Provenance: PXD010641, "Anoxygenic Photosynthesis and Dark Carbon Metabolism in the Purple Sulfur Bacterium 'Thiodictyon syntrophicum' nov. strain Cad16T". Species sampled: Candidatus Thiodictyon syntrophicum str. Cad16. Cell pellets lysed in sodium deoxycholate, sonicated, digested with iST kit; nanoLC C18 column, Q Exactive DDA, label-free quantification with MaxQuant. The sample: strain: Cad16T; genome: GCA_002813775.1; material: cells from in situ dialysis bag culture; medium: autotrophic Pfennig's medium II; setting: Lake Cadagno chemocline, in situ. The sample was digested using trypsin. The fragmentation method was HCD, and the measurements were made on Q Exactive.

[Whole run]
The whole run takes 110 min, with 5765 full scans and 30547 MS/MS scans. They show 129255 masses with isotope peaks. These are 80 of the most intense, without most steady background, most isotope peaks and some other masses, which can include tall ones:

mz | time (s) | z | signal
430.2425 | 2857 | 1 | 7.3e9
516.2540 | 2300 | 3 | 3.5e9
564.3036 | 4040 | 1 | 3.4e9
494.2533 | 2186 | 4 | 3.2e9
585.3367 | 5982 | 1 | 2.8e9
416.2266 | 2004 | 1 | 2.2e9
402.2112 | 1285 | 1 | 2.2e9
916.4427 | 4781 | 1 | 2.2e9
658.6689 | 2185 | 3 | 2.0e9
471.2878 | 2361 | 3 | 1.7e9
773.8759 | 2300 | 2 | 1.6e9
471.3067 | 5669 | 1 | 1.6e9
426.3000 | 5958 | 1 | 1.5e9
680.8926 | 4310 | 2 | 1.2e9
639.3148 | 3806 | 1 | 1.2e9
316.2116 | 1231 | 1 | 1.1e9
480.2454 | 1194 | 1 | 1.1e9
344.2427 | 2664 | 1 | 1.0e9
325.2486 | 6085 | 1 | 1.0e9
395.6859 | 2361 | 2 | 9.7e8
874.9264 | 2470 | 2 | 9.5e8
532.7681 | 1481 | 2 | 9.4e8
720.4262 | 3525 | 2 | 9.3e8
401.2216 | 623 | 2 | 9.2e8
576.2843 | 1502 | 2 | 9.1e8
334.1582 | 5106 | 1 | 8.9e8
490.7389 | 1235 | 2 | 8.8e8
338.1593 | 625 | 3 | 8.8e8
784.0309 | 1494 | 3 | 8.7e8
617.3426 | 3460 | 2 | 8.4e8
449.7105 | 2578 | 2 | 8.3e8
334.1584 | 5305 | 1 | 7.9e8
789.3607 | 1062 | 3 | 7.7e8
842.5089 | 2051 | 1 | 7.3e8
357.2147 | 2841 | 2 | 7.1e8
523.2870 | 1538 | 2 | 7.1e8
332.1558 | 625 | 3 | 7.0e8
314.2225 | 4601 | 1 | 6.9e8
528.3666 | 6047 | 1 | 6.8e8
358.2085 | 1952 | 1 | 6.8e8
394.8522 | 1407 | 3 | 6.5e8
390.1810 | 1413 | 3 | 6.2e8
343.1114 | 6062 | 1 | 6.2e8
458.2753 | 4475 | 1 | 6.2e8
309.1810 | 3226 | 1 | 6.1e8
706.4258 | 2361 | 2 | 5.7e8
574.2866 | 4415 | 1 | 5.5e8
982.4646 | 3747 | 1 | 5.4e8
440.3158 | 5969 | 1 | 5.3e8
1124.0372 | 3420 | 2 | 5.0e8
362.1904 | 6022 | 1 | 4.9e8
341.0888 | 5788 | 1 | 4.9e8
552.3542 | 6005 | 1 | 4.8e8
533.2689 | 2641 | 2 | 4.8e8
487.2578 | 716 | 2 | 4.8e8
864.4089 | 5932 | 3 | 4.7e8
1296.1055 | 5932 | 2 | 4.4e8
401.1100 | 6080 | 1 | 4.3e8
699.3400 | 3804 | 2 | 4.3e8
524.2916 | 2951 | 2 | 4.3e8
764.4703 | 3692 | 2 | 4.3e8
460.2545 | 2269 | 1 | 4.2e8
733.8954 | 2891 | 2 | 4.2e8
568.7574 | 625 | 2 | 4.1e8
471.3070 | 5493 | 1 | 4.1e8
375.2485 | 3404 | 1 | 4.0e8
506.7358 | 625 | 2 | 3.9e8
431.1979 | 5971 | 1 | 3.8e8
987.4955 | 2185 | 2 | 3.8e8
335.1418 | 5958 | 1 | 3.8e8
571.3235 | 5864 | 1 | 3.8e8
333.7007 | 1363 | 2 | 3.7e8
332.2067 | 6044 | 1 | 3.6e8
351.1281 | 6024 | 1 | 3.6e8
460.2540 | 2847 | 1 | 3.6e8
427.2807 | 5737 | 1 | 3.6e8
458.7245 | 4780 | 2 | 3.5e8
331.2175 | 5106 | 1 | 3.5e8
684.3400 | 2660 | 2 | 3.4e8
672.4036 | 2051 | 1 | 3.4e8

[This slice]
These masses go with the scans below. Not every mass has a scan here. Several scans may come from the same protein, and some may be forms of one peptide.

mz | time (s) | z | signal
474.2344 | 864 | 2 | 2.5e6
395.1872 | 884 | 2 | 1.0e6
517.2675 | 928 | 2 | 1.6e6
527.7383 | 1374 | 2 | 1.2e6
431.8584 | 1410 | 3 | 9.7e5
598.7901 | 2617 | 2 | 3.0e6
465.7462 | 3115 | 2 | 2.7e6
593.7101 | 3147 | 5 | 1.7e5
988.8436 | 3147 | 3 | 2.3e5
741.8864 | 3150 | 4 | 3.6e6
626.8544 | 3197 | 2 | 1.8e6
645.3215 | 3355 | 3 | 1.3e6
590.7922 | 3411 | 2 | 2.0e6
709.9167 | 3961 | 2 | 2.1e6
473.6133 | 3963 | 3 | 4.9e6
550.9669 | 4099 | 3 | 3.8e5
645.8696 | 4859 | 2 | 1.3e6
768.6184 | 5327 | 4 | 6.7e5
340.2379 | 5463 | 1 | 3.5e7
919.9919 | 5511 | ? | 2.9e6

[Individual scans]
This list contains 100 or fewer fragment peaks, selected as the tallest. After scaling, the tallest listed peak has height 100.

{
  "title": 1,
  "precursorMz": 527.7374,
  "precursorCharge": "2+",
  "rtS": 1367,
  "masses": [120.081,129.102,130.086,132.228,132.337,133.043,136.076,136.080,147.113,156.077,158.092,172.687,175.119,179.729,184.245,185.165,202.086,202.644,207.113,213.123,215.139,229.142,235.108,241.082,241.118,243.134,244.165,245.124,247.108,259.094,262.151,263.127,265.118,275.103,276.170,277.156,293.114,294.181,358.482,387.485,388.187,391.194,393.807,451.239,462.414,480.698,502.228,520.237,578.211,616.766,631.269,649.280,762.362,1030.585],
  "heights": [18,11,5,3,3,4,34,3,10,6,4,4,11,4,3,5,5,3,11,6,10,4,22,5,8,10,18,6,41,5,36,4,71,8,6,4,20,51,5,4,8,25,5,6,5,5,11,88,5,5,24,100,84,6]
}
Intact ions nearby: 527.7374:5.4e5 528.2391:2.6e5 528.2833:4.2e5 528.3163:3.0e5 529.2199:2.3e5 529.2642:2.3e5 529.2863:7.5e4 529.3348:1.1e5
Proposed peptide: EYLEEESR [99%]
From: Ubiquinone biosynthesis accessory factor UbiJ (ubiJ, A0A2K8U2F6, Candidatus Thiodictyon)
Ions assigned:
| m/z | ion |
|---|---|
| 175.119 | y_1 |
| 262.151 | y_2 |
| 391.194 | y_3 |
| 520.237 | y_4 |
| 649.280 | y_5 |
| 762.362 | y_6 |
| 293.114 | b_2 |
| 158.092 | y_1-NH3 |
| 245.124 | y_2-NH3 |
| 502.228 | y_4-H2O |
| 631.269 | y_5-H2O |
| 275.103 | b_2-H2O |
| 388.187 | b_3-H2O |
| 265.118 | a_2 |
| 215.139 | internal LE-CO |
| 241.082 | internal EE-H2O |
| 243.134 | internal LE |
| 259.094 | internal EE |
| 277.156 | internal YL |
| 136.076 | imm(Y) |

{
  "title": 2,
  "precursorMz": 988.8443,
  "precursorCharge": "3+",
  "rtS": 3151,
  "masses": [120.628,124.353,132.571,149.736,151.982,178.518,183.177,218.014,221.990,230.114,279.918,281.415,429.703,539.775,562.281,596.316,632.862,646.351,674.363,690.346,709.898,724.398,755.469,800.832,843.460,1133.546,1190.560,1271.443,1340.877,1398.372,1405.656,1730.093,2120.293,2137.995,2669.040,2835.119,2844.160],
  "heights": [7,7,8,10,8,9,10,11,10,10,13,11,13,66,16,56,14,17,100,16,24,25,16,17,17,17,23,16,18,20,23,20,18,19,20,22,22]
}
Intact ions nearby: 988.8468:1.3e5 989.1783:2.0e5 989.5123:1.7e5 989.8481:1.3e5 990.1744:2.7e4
Proposed peptide: VISHYVNHGALVGVLGSAGSENIQGETQK [90%]
From: Fructose-1,6-bisphosphatase class 1 (fbp, A0A2K8UEU4, Candidatus Thiodictyon)
Ions assigned:
| m/z | ion |
|---|---|
| 562.281 | y_5 |
| 690.346 | y_6 |
| 1133.546 | y_10 |
| 1190.560 | y_11 |
| 1405.656 | y_14 |
| 539.775 | b_10(2+) |
| 596.316 | b_11(2+) |
| 674.363 | b_13(2+) |
| 843.460 | b_17-H2O(2+) |
| 230.114 | internal TQ |

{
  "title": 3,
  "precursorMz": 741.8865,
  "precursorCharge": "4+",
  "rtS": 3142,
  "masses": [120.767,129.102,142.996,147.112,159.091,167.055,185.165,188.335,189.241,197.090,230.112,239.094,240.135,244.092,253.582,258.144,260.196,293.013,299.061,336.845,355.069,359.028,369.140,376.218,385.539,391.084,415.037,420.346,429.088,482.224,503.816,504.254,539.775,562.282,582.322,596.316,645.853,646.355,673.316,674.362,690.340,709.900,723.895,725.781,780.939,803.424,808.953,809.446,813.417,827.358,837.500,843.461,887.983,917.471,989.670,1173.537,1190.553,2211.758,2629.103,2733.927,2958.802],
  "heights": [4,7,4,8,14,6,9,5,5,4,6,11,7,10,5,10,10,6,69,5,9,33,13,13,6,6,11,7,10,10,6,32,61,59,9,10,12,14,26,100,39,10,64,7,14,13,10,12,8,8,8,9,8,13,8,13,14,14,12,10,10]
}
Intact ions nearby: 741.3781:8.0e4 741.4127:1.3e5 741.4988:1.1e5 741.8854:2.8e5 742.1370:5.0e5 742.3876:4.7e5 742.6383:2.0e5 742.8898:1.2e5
Same neutral mass as scan 2, in a different charge state and at about the same time. Shared peaks include that scan's b_10(2+), b_11(2+), b_13(2+), y_5, y_6 and y_11.
Proposed peptide: VISHYVNHGALVGVLGSAGSENIQGETQK [99%]
From: Fructose-1,6-bisphosphatase class 1 (fbp, A0A2K8UEU4, Candidatus Thiodictyon)
Ions assigned:
| m/z | ion |
|---|---|
| 147.112 | y_1 |
| 376.218 | y_3 |
| 562.282 | y_5 |
| 690.340 | y_6 |
| 803.424 | y_7 |
| 917.471 | y_8 |
| 1190.553 | y_11 |
| 813.417 | b_7 |
| 504.254 | b_9(2+) |
| 539.775 | b_10(2+) |
| 596.316 | b_11(2+) |
| 645.853 | b_12(2+) |
| 674.362 | b_13(2+) |
| 723.895 | b_14(2+) |
| 808.953 | b_16(2+) |
| 887.983 | b_18(2+) |
| 129.102 | y_1-H2O |
| 258.144 | y_2-NH3 |
| 673.316 | y_6-NH3 |
| 1173.537 | y_11-NH3 |
| 843.461 | b_17-H2O(2+) |
| 185.165 | a_2 |
| 230.112 | internal TQ |
| 244.092 | internal EN |
| 646.355 | b_12(2+) isotope |

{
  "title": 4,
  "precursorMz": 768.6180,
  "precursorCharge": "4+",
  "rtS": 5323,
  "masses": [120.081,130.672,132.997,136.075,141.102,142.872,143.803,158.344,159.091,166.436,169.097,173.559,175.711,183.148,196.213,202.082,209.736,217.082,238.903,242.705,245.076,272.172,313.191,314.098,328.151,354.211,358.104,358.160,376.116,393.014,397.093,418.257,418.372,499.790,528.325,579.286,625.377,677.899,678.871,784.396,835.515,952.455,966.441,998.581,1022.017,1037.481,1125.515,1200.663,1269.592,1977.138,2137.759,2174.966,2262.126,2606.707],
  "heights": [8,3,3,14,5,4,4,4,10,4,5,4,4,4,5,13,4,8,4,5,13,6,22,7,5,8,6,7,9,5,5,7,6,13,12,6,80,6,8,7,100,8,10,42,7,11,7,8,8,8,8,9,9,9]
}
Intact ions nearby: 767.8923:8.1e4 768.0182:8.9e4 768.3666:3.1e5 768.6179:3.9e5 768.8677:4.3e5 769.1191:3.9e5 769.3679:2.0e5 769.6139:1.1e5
Proposed peptide: SNEWAGHLAAMASEEMDEIYPIPAGKPR isolated at M+1 [90%]
From: Fructose-1,6-bisphosphatase class 1 (fbp, A0A2K8UEU4, Candidatus Thiodictyon)
Ions assigned:
| m/z | ion |
|---|---|
| 272.172 | y_2 |
| 528.325 | y_5 |
| 625.377 | y_6 |
| 313.191 | y_6(2+) |
| 835.515 | y_8 |
| 418.257 | y_8(2+) |
| 998.581 | y_9 |
| 499.790 | y_9(2+) |
| 202.082 | b_2 |
| 966.441 | b_9 |
| 1037.481 | b_10 |
| 314.098 | b_3-NH3 |
| 141.102 | internal PA-CO |
| 169.097 | internal PA |
| 217.082 | internal SE |
| 245.076 | internal DE |
| 354.211 | internal PAGK |
| 358.104 | internal EMD-H2O |
| 358.160 | internal DEI |
| 376.116 | internal EMD |
| 136.075 | imm(Y) |
| 159.091 | imm(W) |

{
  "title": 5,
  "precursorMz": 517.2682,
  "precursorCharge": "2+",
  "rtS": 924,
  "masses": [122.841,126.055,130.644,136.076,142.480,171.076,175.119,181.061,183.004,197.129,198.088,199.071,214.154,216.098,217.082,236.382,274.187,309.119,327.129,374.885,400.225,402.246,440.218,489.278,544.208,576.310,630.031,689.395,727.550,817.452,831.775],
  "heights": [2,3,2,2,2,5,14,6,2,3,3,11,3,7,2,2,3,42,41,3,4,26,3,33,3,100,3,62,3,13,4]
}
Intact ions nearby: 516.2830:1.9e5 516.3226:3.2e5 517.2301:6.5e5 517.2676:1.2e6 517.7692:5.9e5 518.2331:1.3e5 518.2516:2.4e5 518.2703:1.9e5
Proposed peptide: ESQLSSGAVR [99%]
From: Ubiquinone biosynthesis accessory factor UbiJ (ubiJ, A0A2K8U2F6, Candidatus Thiodictyon)
Ions assigned:
| m/z | ion |
|---|---|
| 175.119 | y_1 |
| 274.187 | y_2 |
| 402.246 | y_4 |
| 489.278 | y_5 |
| 576.310 | y_6 |
| 689.395 | y_7 |
| 817.452 | y_8 |
| 217.082 | b_2 |
| 400.225 | y_8-H2O(2+) |
| 199.071 | b_2-H2O |
| 327.129 | b_3-H2O |
| 440.218 | b_4-H2O |
| 198.088 | internal SQ-H2O |
| 216.098 | internal SQ |

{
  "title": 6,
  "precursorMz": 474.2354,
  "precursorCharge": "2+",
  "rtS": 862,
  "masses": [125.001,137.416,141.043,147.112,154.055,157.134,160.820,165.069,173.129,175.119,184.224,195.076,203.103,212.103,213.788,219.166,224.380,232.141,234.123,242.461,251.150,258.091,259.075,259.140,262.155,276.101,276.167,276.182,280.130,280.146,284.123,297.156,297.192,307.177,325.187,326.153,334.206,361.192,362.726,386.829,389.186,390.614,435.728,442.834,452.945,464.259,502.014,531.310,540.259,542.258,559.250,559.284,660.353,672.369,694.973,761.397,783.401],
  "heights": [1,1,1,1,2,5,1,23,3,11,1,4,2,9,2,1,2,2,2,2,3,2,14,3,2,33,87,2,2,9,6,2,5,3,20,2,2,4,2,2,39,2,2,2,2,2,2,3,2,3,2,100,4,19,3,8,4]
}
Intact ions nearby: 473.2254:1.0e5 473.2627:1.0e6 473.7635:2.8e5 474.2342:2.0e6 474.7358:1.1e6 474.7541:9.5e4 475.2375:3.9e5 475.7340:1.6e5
Proposed peptide: M[+15.9949]QIPADTR [99%]
From: Fructose-1,6-bisphosphatase class 1 (fbp, A0A2K8UEU4, Candidatus Thiodictyon)
Ions assigned:
| m/z | ion |
|---|---|
| 175.119 | y_1 |
| 276.167 | y_2 |
| 559.284 | y_5 |
| 280.146 | y_5(2+) |
| 672.369 | y_6 |
| 276.101 | b_2 |
| 389.186 | b_3 |
| 259.140 | y_2-NH3 |
| 542.258 | y_5-NH3 |
| 783.401 | y_7-NH3 |
| 212.103 | b_2-CH4SO |
| 258.091 | b_2-H2O |
| 259.075 | b_2-NH3 |
| 325.187 | b_3-CH4SO |
| 361.192 | a_3 |
| 284.123 | internal PAD |

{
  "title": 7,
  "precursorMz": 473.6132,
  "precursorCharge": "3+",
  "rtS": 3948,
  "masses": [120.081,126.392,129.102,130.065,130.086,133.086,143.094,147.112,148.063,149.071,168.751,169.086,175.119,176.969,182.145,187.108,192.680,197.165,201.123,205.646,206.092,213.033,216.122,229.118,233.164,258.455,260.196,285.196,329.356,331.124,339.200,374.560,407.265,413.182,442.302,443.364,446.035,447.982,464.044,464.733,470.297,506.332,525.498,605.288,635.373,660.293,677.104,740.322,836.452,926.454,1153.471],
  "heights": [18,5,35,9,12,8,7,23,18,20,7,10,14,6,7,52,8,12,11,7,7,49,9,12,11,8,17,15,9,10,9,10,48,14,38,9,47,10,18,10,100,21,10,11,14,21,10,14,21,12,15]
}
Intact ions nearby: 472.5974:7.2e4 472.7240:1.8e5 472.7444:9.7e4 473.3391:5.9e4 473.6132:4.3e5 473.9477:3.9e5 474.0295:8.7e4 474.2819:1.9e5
Proposed peptide: KLDILSNEVFIK [99%]
From: Fructose-1,6-bisphosphatase class 1 (fbp, A0A2K8UEU4, Candidatus Thiodictyon)
Ions assigned:
| m/z | ion |
|---|---|
| 147.112 | y_1 |
| 260.196 | y_2 |
| 407.265 | y_3 |
| 506.332 | y_4 |
| 635.373 | y_5 |
| 836.452 | y_7 |
| 470.297 | b_4 |
| 129.102 | y_1-H2O |
| 130.086 | y_1-NH3 |
| 339.200 | b_3-H2O |
| 442.302 | a_4 |
| 331.124 | internal SNE |
| 120.081 | imm(F) |

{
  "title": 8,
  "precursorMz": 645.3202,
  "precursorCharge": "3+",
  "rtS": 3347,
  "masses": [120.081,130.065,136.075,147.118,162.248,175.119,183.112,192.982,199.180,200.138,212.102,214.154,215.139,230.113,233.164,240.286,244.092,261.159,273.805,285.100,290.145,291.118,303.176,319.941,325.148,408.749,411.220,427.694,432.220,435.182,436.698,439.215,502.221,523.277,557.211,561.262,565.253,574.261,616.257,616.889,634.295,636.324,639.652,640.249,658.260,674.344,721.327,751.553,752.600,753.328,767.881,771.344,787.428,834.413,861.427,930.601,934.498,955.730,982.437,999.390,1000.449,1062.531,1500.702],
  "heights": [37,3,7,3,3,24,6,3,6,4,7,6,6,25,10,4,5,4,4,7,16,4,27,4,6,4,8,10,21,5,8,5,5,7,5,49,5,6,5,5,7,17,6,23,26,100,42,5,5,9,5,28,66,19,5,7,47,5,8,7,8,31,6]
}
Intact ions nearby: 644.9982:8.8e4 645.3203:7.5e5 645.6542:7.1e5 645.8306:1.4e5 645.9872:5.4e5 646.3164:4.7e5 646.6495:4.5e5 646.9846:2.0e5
Proposed peptide: M[+15.9949]HNGTTITQFIIEEQR [99%]
From: Fructose-1,6-bisphosphatase class 1 (fbp, A0A2K8UEU4, Candidatus Thiodictyon)
Ions assigned:
| m/z | ion |
|---|---|
| 175.119 | y_1 |
| 303.176 | y_2 |
| 432.220 | y_3 |
| 561.262 | y_4 |
| 674.344 | y_5 |
| 787.428 | y_6 |
| 934.498 | y_7 |
| 285.100 | b_2 |
| 557.211 | b_5 |
| 658.260 | b_6 |
| 771.344 | b_7 |
| 436.698 | b_8(2+) |
| 1000.449 | b_9 |
| 574.261 | b_10(2+) |
| 640.249 | b_6-H2O |
| 753.328 | b_7-H2O |
| 427.694 | b_8-H2O(2+) |
| 982.437 | b_9-H2O |
| 565.253 | b_10-H2O(2+) |
| 212.102 | internal TQ-H2O |
| 215.139 | internal TI |
| 230.113 | internal TQ |
| 233.164 | internal FI-CO |
| 261.159 | internal FI |
| 120.081 | imm(F) |

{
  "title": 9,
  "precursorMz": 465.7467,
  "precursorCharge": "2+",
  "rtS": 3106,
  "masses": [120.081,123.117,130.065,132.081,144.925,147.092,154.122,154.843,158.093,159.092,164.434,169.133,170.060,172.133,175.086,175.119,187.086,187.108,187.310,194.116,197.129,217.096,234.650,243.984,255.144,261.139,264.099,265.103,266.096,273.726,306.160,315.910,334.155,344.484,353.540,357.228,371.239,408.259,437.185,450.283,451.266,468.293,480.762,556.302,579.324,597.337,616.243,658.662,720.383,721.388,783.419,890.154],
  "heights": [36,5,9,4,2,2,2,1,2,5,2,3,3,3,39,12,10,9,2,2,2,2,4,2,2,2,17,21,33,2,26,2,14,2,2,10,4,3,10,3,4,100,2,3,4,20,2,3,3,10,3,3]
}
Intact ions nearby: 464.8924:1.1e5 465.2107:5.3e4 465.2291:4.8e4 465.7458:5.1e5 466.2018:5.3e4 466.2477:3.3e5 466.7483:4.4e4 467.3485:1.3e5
Proposed peptide: FWEPPVR [99%]
From: Fructose-1,6-bisphosphatase class 1 (fbp, A0A2K8UEU4, Candidatus Thiodictyon)
Ions assigned:
| m/z | ion |
|---|---|
| 175.119 | y_1 |
| 371.239 | y_3 |
| 468.293 | y_4 |
| 234.650 | y_4(2+) |
| 597.337 | y_5 |
| 783.419 | y_6 |
| 334.155 | b_2 |
| 158.093 | y_1-NH3 |
| 450.283 | y_4-H2O |
| 451.266 | y_4-NH3 |
| 579.324 | y_5-H2O |
| 306.160 | a_2 |
| 169.133 | internal PV-CO |
| 197.129 | internal PV |
| 120.081 | imm(F) |
| 159.092 | imm(W) |

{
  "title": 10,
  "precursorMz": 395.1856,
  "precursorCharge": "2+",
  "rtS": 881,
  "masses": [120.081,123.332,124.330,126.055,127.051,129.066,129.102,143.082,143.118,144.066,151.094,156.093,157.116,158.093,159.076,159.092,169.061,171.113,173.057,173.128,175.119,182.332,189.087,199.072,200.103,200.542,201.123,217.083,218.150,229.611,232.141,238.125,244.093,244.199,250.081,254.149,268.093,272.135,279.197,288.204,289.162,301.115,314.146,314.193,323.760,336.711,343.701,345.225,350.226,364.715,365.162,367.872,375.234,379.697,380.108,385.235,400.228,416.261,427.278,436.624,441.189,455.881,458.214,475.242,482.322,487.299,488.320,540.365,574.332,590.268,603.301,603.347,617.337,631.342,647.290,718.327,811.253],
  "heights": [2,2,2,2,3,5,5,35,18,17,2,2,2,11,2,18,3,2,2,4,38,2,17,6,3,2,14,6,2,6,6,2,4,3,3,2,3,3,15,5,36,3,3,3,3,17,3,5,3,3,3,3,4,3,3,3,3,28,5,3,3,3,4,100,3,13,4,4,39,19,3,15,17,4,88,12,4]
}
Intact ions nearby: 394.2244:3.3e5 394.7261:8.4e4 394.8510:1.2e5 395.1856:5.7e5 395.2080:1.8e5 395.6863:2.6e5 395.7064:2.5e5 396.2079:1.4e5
Proposed peptide: AAGDWGGR [99%]
From: Ubiquinone biosynthesis accessory factor UbiJ (ubiJ, A0A2K8U2F6, Candidatus Thiodictyon)
Ions assigned:
| m/z | ion |
|---|---|
| 175.119 | y_1 |
| 232.141 | y_2 |
| 289.162 | y_3 |
| 475.242 | y_4 |
| 238.125 | y_4(2+) |
| 590.268 | y_5 |
| 647.290 | y_6 |
| 718.327 | y_7 |
| 143.082 | b_2 |
| 200.103 | b_3 |
| 158.093 | y_1-NH3 |
| 272.135 | y_3-NH3 |
| 458.214 | y_4-NH3 |
| 229.611 | y_4-NH3(2+) |
| 129.066 | internal AG |
| 173.057 | internal GD |
| 244.093 | internal AGD |
| 159.092 | imm(W) |
Likely interfering peptide: DTSAAGLR (2+, m/z 395.71): b_2 217.083, y_2 288.204, y_3 345.225, y_4 416.261, y_5 487.299, y_6 574.332

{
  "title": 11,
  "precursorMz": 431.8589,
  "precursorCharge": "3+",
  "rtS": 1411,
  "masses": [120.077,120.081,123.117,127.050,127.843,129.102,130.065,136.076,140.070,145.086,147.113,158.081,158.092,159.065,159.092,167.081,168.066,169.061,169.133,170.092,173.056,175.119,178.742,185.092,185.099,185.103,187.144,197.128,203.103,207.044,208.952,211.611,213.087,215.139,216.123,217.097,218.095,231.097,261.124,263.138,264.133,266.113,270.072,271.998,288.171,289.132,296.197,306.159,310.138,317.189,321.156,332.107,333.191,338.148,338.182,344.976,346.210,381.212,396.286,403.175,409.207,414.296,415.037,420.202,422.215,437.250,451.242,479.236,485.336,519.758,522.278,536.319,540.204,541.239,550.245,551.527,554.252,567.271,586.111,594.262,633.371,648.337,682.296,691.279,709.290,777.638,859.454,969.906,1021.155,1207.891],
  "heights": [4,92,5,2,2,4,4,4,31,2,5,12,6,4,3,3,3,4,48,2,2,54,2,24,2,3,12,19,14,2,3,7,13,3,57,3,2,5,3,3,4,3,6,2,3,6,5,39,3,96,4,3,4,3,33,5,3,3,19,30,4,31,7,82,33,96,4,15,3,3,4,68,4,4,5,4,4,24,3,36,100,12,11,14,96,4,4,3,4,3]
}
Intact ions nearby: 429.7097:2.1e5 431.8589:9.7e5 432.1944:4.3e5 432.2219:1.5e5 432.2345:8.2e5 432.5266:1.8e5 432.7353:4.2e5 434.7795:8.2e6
Proposed peptide: EGPRGDDFNMR [98%]
From: Fructose-1,6-bisphosphatase class 1 (fbp, A0A2K8UEU4, Candidatus Thiodictyon)
Ions assigned:
| m/z | ion |
|---|---|
| 175.119 | y_1 |
| 306.159 | y_2 |
| 420.202 | y_3 |
| 567.271 | y_4 |
| 682.296 | y_5 |
| 554.252 | y_9(2+) |
| 158.092 | y_1-NH3 |
| 289.132 | y_2-NH3 |
| 403.175 | y_3-NH3 |
| 550.245 | y_4-NH3 |
| 169.061 | b_2-H2O |
| 266.113 | b_3-H2O |
| 422.215 | b_4-H2O |
| 211.611 | b_4-H2O(2+) |
| 479.236 | b_5-H2O |
| 594.262 | b_6-H2O |
| 709.290 | b_7-H2O |
| 541.239 | internal PRGDD |
| 120.081 | imm(F) |

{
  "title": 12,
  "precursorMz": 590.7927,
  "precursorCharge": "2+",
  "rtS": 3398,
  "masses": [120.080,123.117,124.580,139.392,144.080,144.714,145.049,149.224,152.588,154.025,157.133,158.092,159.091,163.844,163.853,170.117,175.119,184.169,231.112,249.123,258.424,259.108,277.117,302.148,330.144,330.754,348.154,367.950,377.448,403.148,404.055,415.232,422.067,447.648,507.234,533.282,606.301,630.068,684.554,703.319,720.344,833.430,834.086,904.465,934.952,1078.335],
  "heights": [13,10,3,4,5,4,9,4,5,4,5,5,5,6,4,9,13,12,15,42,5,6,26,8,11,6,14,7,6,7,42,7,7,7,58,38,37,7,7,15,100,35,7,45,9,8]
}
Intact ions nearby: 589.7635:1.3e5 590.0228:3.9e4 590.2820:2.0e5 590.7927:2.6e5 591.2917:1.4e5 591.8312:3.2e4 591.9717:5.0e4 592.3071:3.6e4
Proposed peptide: EFAINVSNMR [99%]
From: Fructose-1,6-bisphosphatase class 1 (fbp, A0A2K8UEU4, Candidatus Thiodictyon)
Ions assigned:
| m/z | ion |
|---|---|
| 175.119 | y_1 |
| 507.234 | y_4 |
| 606.301 | y_5 |
| 720.344 | y_6 |
| 833.430 | y_7 |
| 904.465 | y_8 |
| 277.117 | b_2 |
| 348.154 | b_3 |
| 158.092 | y_1-NH3 |
| 703.319 | y_6-NH3 |
| 259.108 | b_2-H2O |
| 330.144 | b_3-H2O |
| 249.123 | a_2 |
| 120.080 | imm(F) |

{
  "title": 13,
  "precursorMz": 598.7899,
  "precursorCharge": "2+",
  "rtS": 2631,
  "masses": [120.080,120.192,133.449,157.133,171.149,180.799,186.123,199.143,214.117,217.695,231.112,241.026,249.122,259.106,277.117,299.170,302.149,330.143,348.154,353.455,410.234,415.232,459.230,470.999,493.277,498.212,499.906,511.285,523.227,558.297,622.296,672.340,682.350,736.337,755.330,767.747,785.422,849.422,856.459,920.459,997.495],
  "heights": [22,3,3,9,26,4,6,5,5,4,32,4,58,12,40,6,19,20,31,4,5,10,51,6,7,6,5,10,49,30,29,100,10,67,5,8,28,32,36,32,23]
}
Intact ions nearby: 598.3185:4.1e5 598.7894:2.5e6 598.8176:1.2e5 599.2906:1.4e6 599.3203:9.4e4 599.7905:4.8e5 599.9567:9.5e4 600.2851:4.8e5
Against scan 12, this peptide measures about 15.99 Da heavier. Shared peaks include that scan's b_2 and b_3. Shifted by that mass: scan 12's y_4 to 523.227, y_5 to 622.296, y_6 to 736.337, y_7 to 849.422, y_8 to 920.459.
Proposed peptide: EFAINVSNM[+15.9949]R [99%]
From: Fructose-1,6-bisphosphatase class 1 (fbp, A0A2K8UEU4, Candidatus Thiodictyon)
Ions assigned:
| m/z | ion |
|---|---|
| 523.227 | y_4 |
| 622.296 | y_5 |
| 736.337 | y_6 |
| 849.422 | y_7 |
| 920.459 | y_8 |
| 277.117 | b_2 |
| 348.154 | b_3 |
| 459.230 | y_4-CH4SO |
| 558.297 | y_5-CH4SO |
| 672.340 | y_6-CH4SO |
| 785.422 | y_7-CH4SO |
| 856.459 | y_8-CH4SO |
| 259.106 | b_2-H2O |
| 330.143 | b_3-H2O |
| 249.122 | a_2 |
| 186.123 | internal NV-CO |
| 214.117 | internal NV |
| 299.170 | internal AIN |
| 120.080 | imm(F) |

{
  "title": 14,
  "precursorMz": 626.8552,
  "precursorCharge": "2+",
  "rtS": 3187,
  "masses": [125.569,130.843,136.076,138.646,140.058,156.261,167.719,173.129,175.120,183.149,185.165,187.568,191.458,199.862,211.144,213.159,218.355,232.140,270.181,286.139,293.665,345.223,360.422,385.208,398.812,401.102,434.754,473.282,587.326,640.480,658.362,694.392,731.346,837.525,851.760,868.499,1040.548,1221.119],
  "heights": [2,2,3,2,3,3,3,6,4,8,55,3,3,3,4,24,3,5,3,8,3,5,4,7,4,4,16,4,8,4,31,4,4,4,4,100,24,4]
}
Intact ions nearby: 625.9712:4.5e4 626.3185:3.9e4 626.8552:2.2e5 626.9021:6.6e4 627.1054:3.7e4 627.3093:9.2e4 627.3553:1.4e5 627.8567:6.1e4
Proposed peptide: VLGDPIANQIGR [99%]
From: Ubiquinone biosynthesis accessory factor UbiJ (ubiJ, A0A2K8U2F6, Candidatus Thiodictyon)
Ions assigned:
| m/z | ion |
|---|---|
| 175.120 | y_1 |
| 232.140 | y_2 |
| 345.223 | y_3 |
| 473.282 | y_4 |
| 587.326 | y_5 |
| 658.362 | y_6 |
| 868.499 | y_8 |
| 434.754 | y_8(2+) |
| 1040.548 | y_10 |
| 213.159 | b_2 |
| 270.181 | b_3 |
| 385.208 | b_4 |
| 185.165 | a_2 |
| 183.149 | internal PI-CO |
| 211.144 | internal PI |
| 286.139 | internal LGD |

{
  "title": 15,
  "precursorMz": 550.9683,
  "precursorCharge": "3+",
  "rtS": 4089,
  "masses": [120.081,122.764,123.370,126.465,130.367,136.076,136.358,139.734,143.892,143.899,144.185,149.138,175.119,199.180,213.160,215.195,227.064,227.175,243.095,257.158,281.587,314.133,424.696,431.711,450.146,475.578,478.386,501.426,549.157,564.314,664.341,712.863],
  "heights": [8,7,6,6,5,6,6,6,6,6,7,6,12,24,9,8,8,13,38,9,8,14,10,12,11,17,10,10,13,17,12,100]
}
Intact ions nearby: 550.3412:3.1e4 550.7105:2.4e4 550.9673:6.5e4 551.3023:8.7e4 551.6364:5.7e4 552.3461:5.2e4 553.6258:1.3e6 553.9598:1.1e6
Proposed peptide: LLPTRYEVDEFLR [75%]
From: Ubiquinone biosynthesis accessory factor UbiJ (ubiJ, A0A2K8U2F6, Candidatus Thiodictyon), if the peptide is right
Ions assigned:
| m/z | ion |
|---|---|
| 175.119 | y_1 |
| 564.314 | y_4 |
| 664.341 | y_10(2+) |
| 712.863 | y_11(2+) |
| 475.578 | y_11(3+) |
| 227.175 | b_2 |
| 199.180 | a_2 |
| 120.081 | imm(F) |
| 136.076 | imm(Y) |

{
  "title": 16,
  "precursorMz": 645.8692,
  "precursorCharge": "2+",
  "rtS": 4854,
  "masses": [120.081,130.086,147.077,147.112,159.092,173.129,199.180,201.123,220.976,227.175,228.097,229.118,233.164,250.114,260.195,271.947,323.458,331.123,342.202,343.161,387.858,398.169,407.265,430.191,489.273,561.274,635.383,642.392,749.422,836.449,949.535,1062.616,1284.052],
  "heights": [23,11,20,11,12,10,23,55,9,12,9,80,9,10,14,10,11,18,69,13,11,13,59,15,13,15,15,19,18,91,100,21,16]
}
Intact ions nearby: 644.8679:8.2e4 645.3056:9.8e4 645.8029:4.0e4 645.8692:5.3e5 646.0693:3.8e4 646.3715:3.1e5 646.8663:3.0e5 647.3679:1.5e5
Relative to scan 7, this peptide measures about 128.09 Da lighter. Shared peaks include scan 7's y_1, y_2, y_3 and y_7. Shifted by that mass: scan 7's b_4 to 342.202 (b_3 here).
Proposed peptide: LDILSNEVFIK [99%]
From: Fructose-1,6-bisphosphatase class 1 (fbp, A0A2K8UEU4, Candidatus Thiodictyon)
Ions assigned:
| m/z | ion |
|---|---|
| 147.112 | y_1 |
| 260.195 | y_2 |
| 407.265 | y_3 |
| 749.422 | y_6 |
| 836.449 | y_7 |
| 949.535 | y_8 |
| 1062.616 | y_9 |
| 229.118 | b_2 |
| 342.202 | b_3 |
| 130.086 | y_1-NH3 |
| 201.123 | a_2 |
| 199.180 | internal IL-CO |
| 227.175 | internal IL |
| 331.123 | internal SNE |
| 343.161 | internal NEV |
| 430.191 | internal SNEV |
| 489.273 | internal EVFI |
| 120.081 | imm(F) |

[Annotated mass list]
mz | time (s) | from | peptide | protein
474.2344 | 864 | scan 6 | M[+15.9949]QIPADTR | fbp
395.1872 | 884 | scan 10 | AAGDWGGR | ubiJ
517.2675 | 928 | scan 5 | ESQLSSGAVR | ubiJ
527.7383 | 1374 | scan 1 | EYLEEESR | ubiJ
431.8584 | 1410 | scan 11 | EGPRGDDFNMR | fbp
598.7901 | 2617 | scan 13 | EFAINVSNM[+15.9949]R | fbp
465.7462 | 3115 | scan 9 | FWEPPVR | fbp
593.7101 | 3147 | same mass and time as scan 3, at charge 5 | VISHYVNHGALVGVLGSAGSENIQGETQK | fbp
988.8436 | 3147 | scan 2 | VISHYVNHGALVGVLGSAGSENIQGETQK | fbp
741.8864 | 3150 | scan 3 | VISHYVNHGALVGVLGSAGSENIQGETQK | fbp
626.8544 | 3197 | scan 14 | VLGDPIANQIGR | ubiJ
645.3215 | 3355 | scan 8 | M[+15.9949]HNGTTITQFIIEEQR | fbp
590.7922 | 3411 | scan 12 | EFAINVSNMR | fbp
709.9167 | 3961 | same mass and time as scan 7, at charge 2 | KLDILSNEVFIK | fbp
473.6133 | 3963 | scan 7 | KLDILSNEVFIK | fbp
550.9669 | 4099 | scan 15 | LLPTRYEVDEFLR (uncertain) | ubiJ, if the peptide is right
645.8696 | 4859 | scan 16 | LDILSNEVFIK | fbp
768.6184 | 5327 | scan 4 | SNEWAGHLAAMASEEMDEIYPIPAGKPR isolated at M+1 | fbp
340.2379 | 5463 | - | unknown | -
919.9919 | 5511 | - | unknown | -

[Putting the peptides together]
- Scans 1, 5, 10 and 14: 4 peptides of Ubiquinone biosynthesis accessory factor UbiJ (ubiJ, A0A2K8U2F6, Candidatus Thiodictyon). These scans cover residues 104-113, 142-153, 157-164 and 175-182 of its 226 residues. Scan 15 may belong here too.
- Scans 2, 3, 4, 6, 7, 8, 9, 11, 12, 13 and 16: 9 peptides of Fructose-1,6-bisphosphatase class 1 (fbp, A0A2K8UEU4, Candidatus Thiodictyon). These scans cover residues 1-16, 38-106, 197-221 and 232-242 of its 337 residues.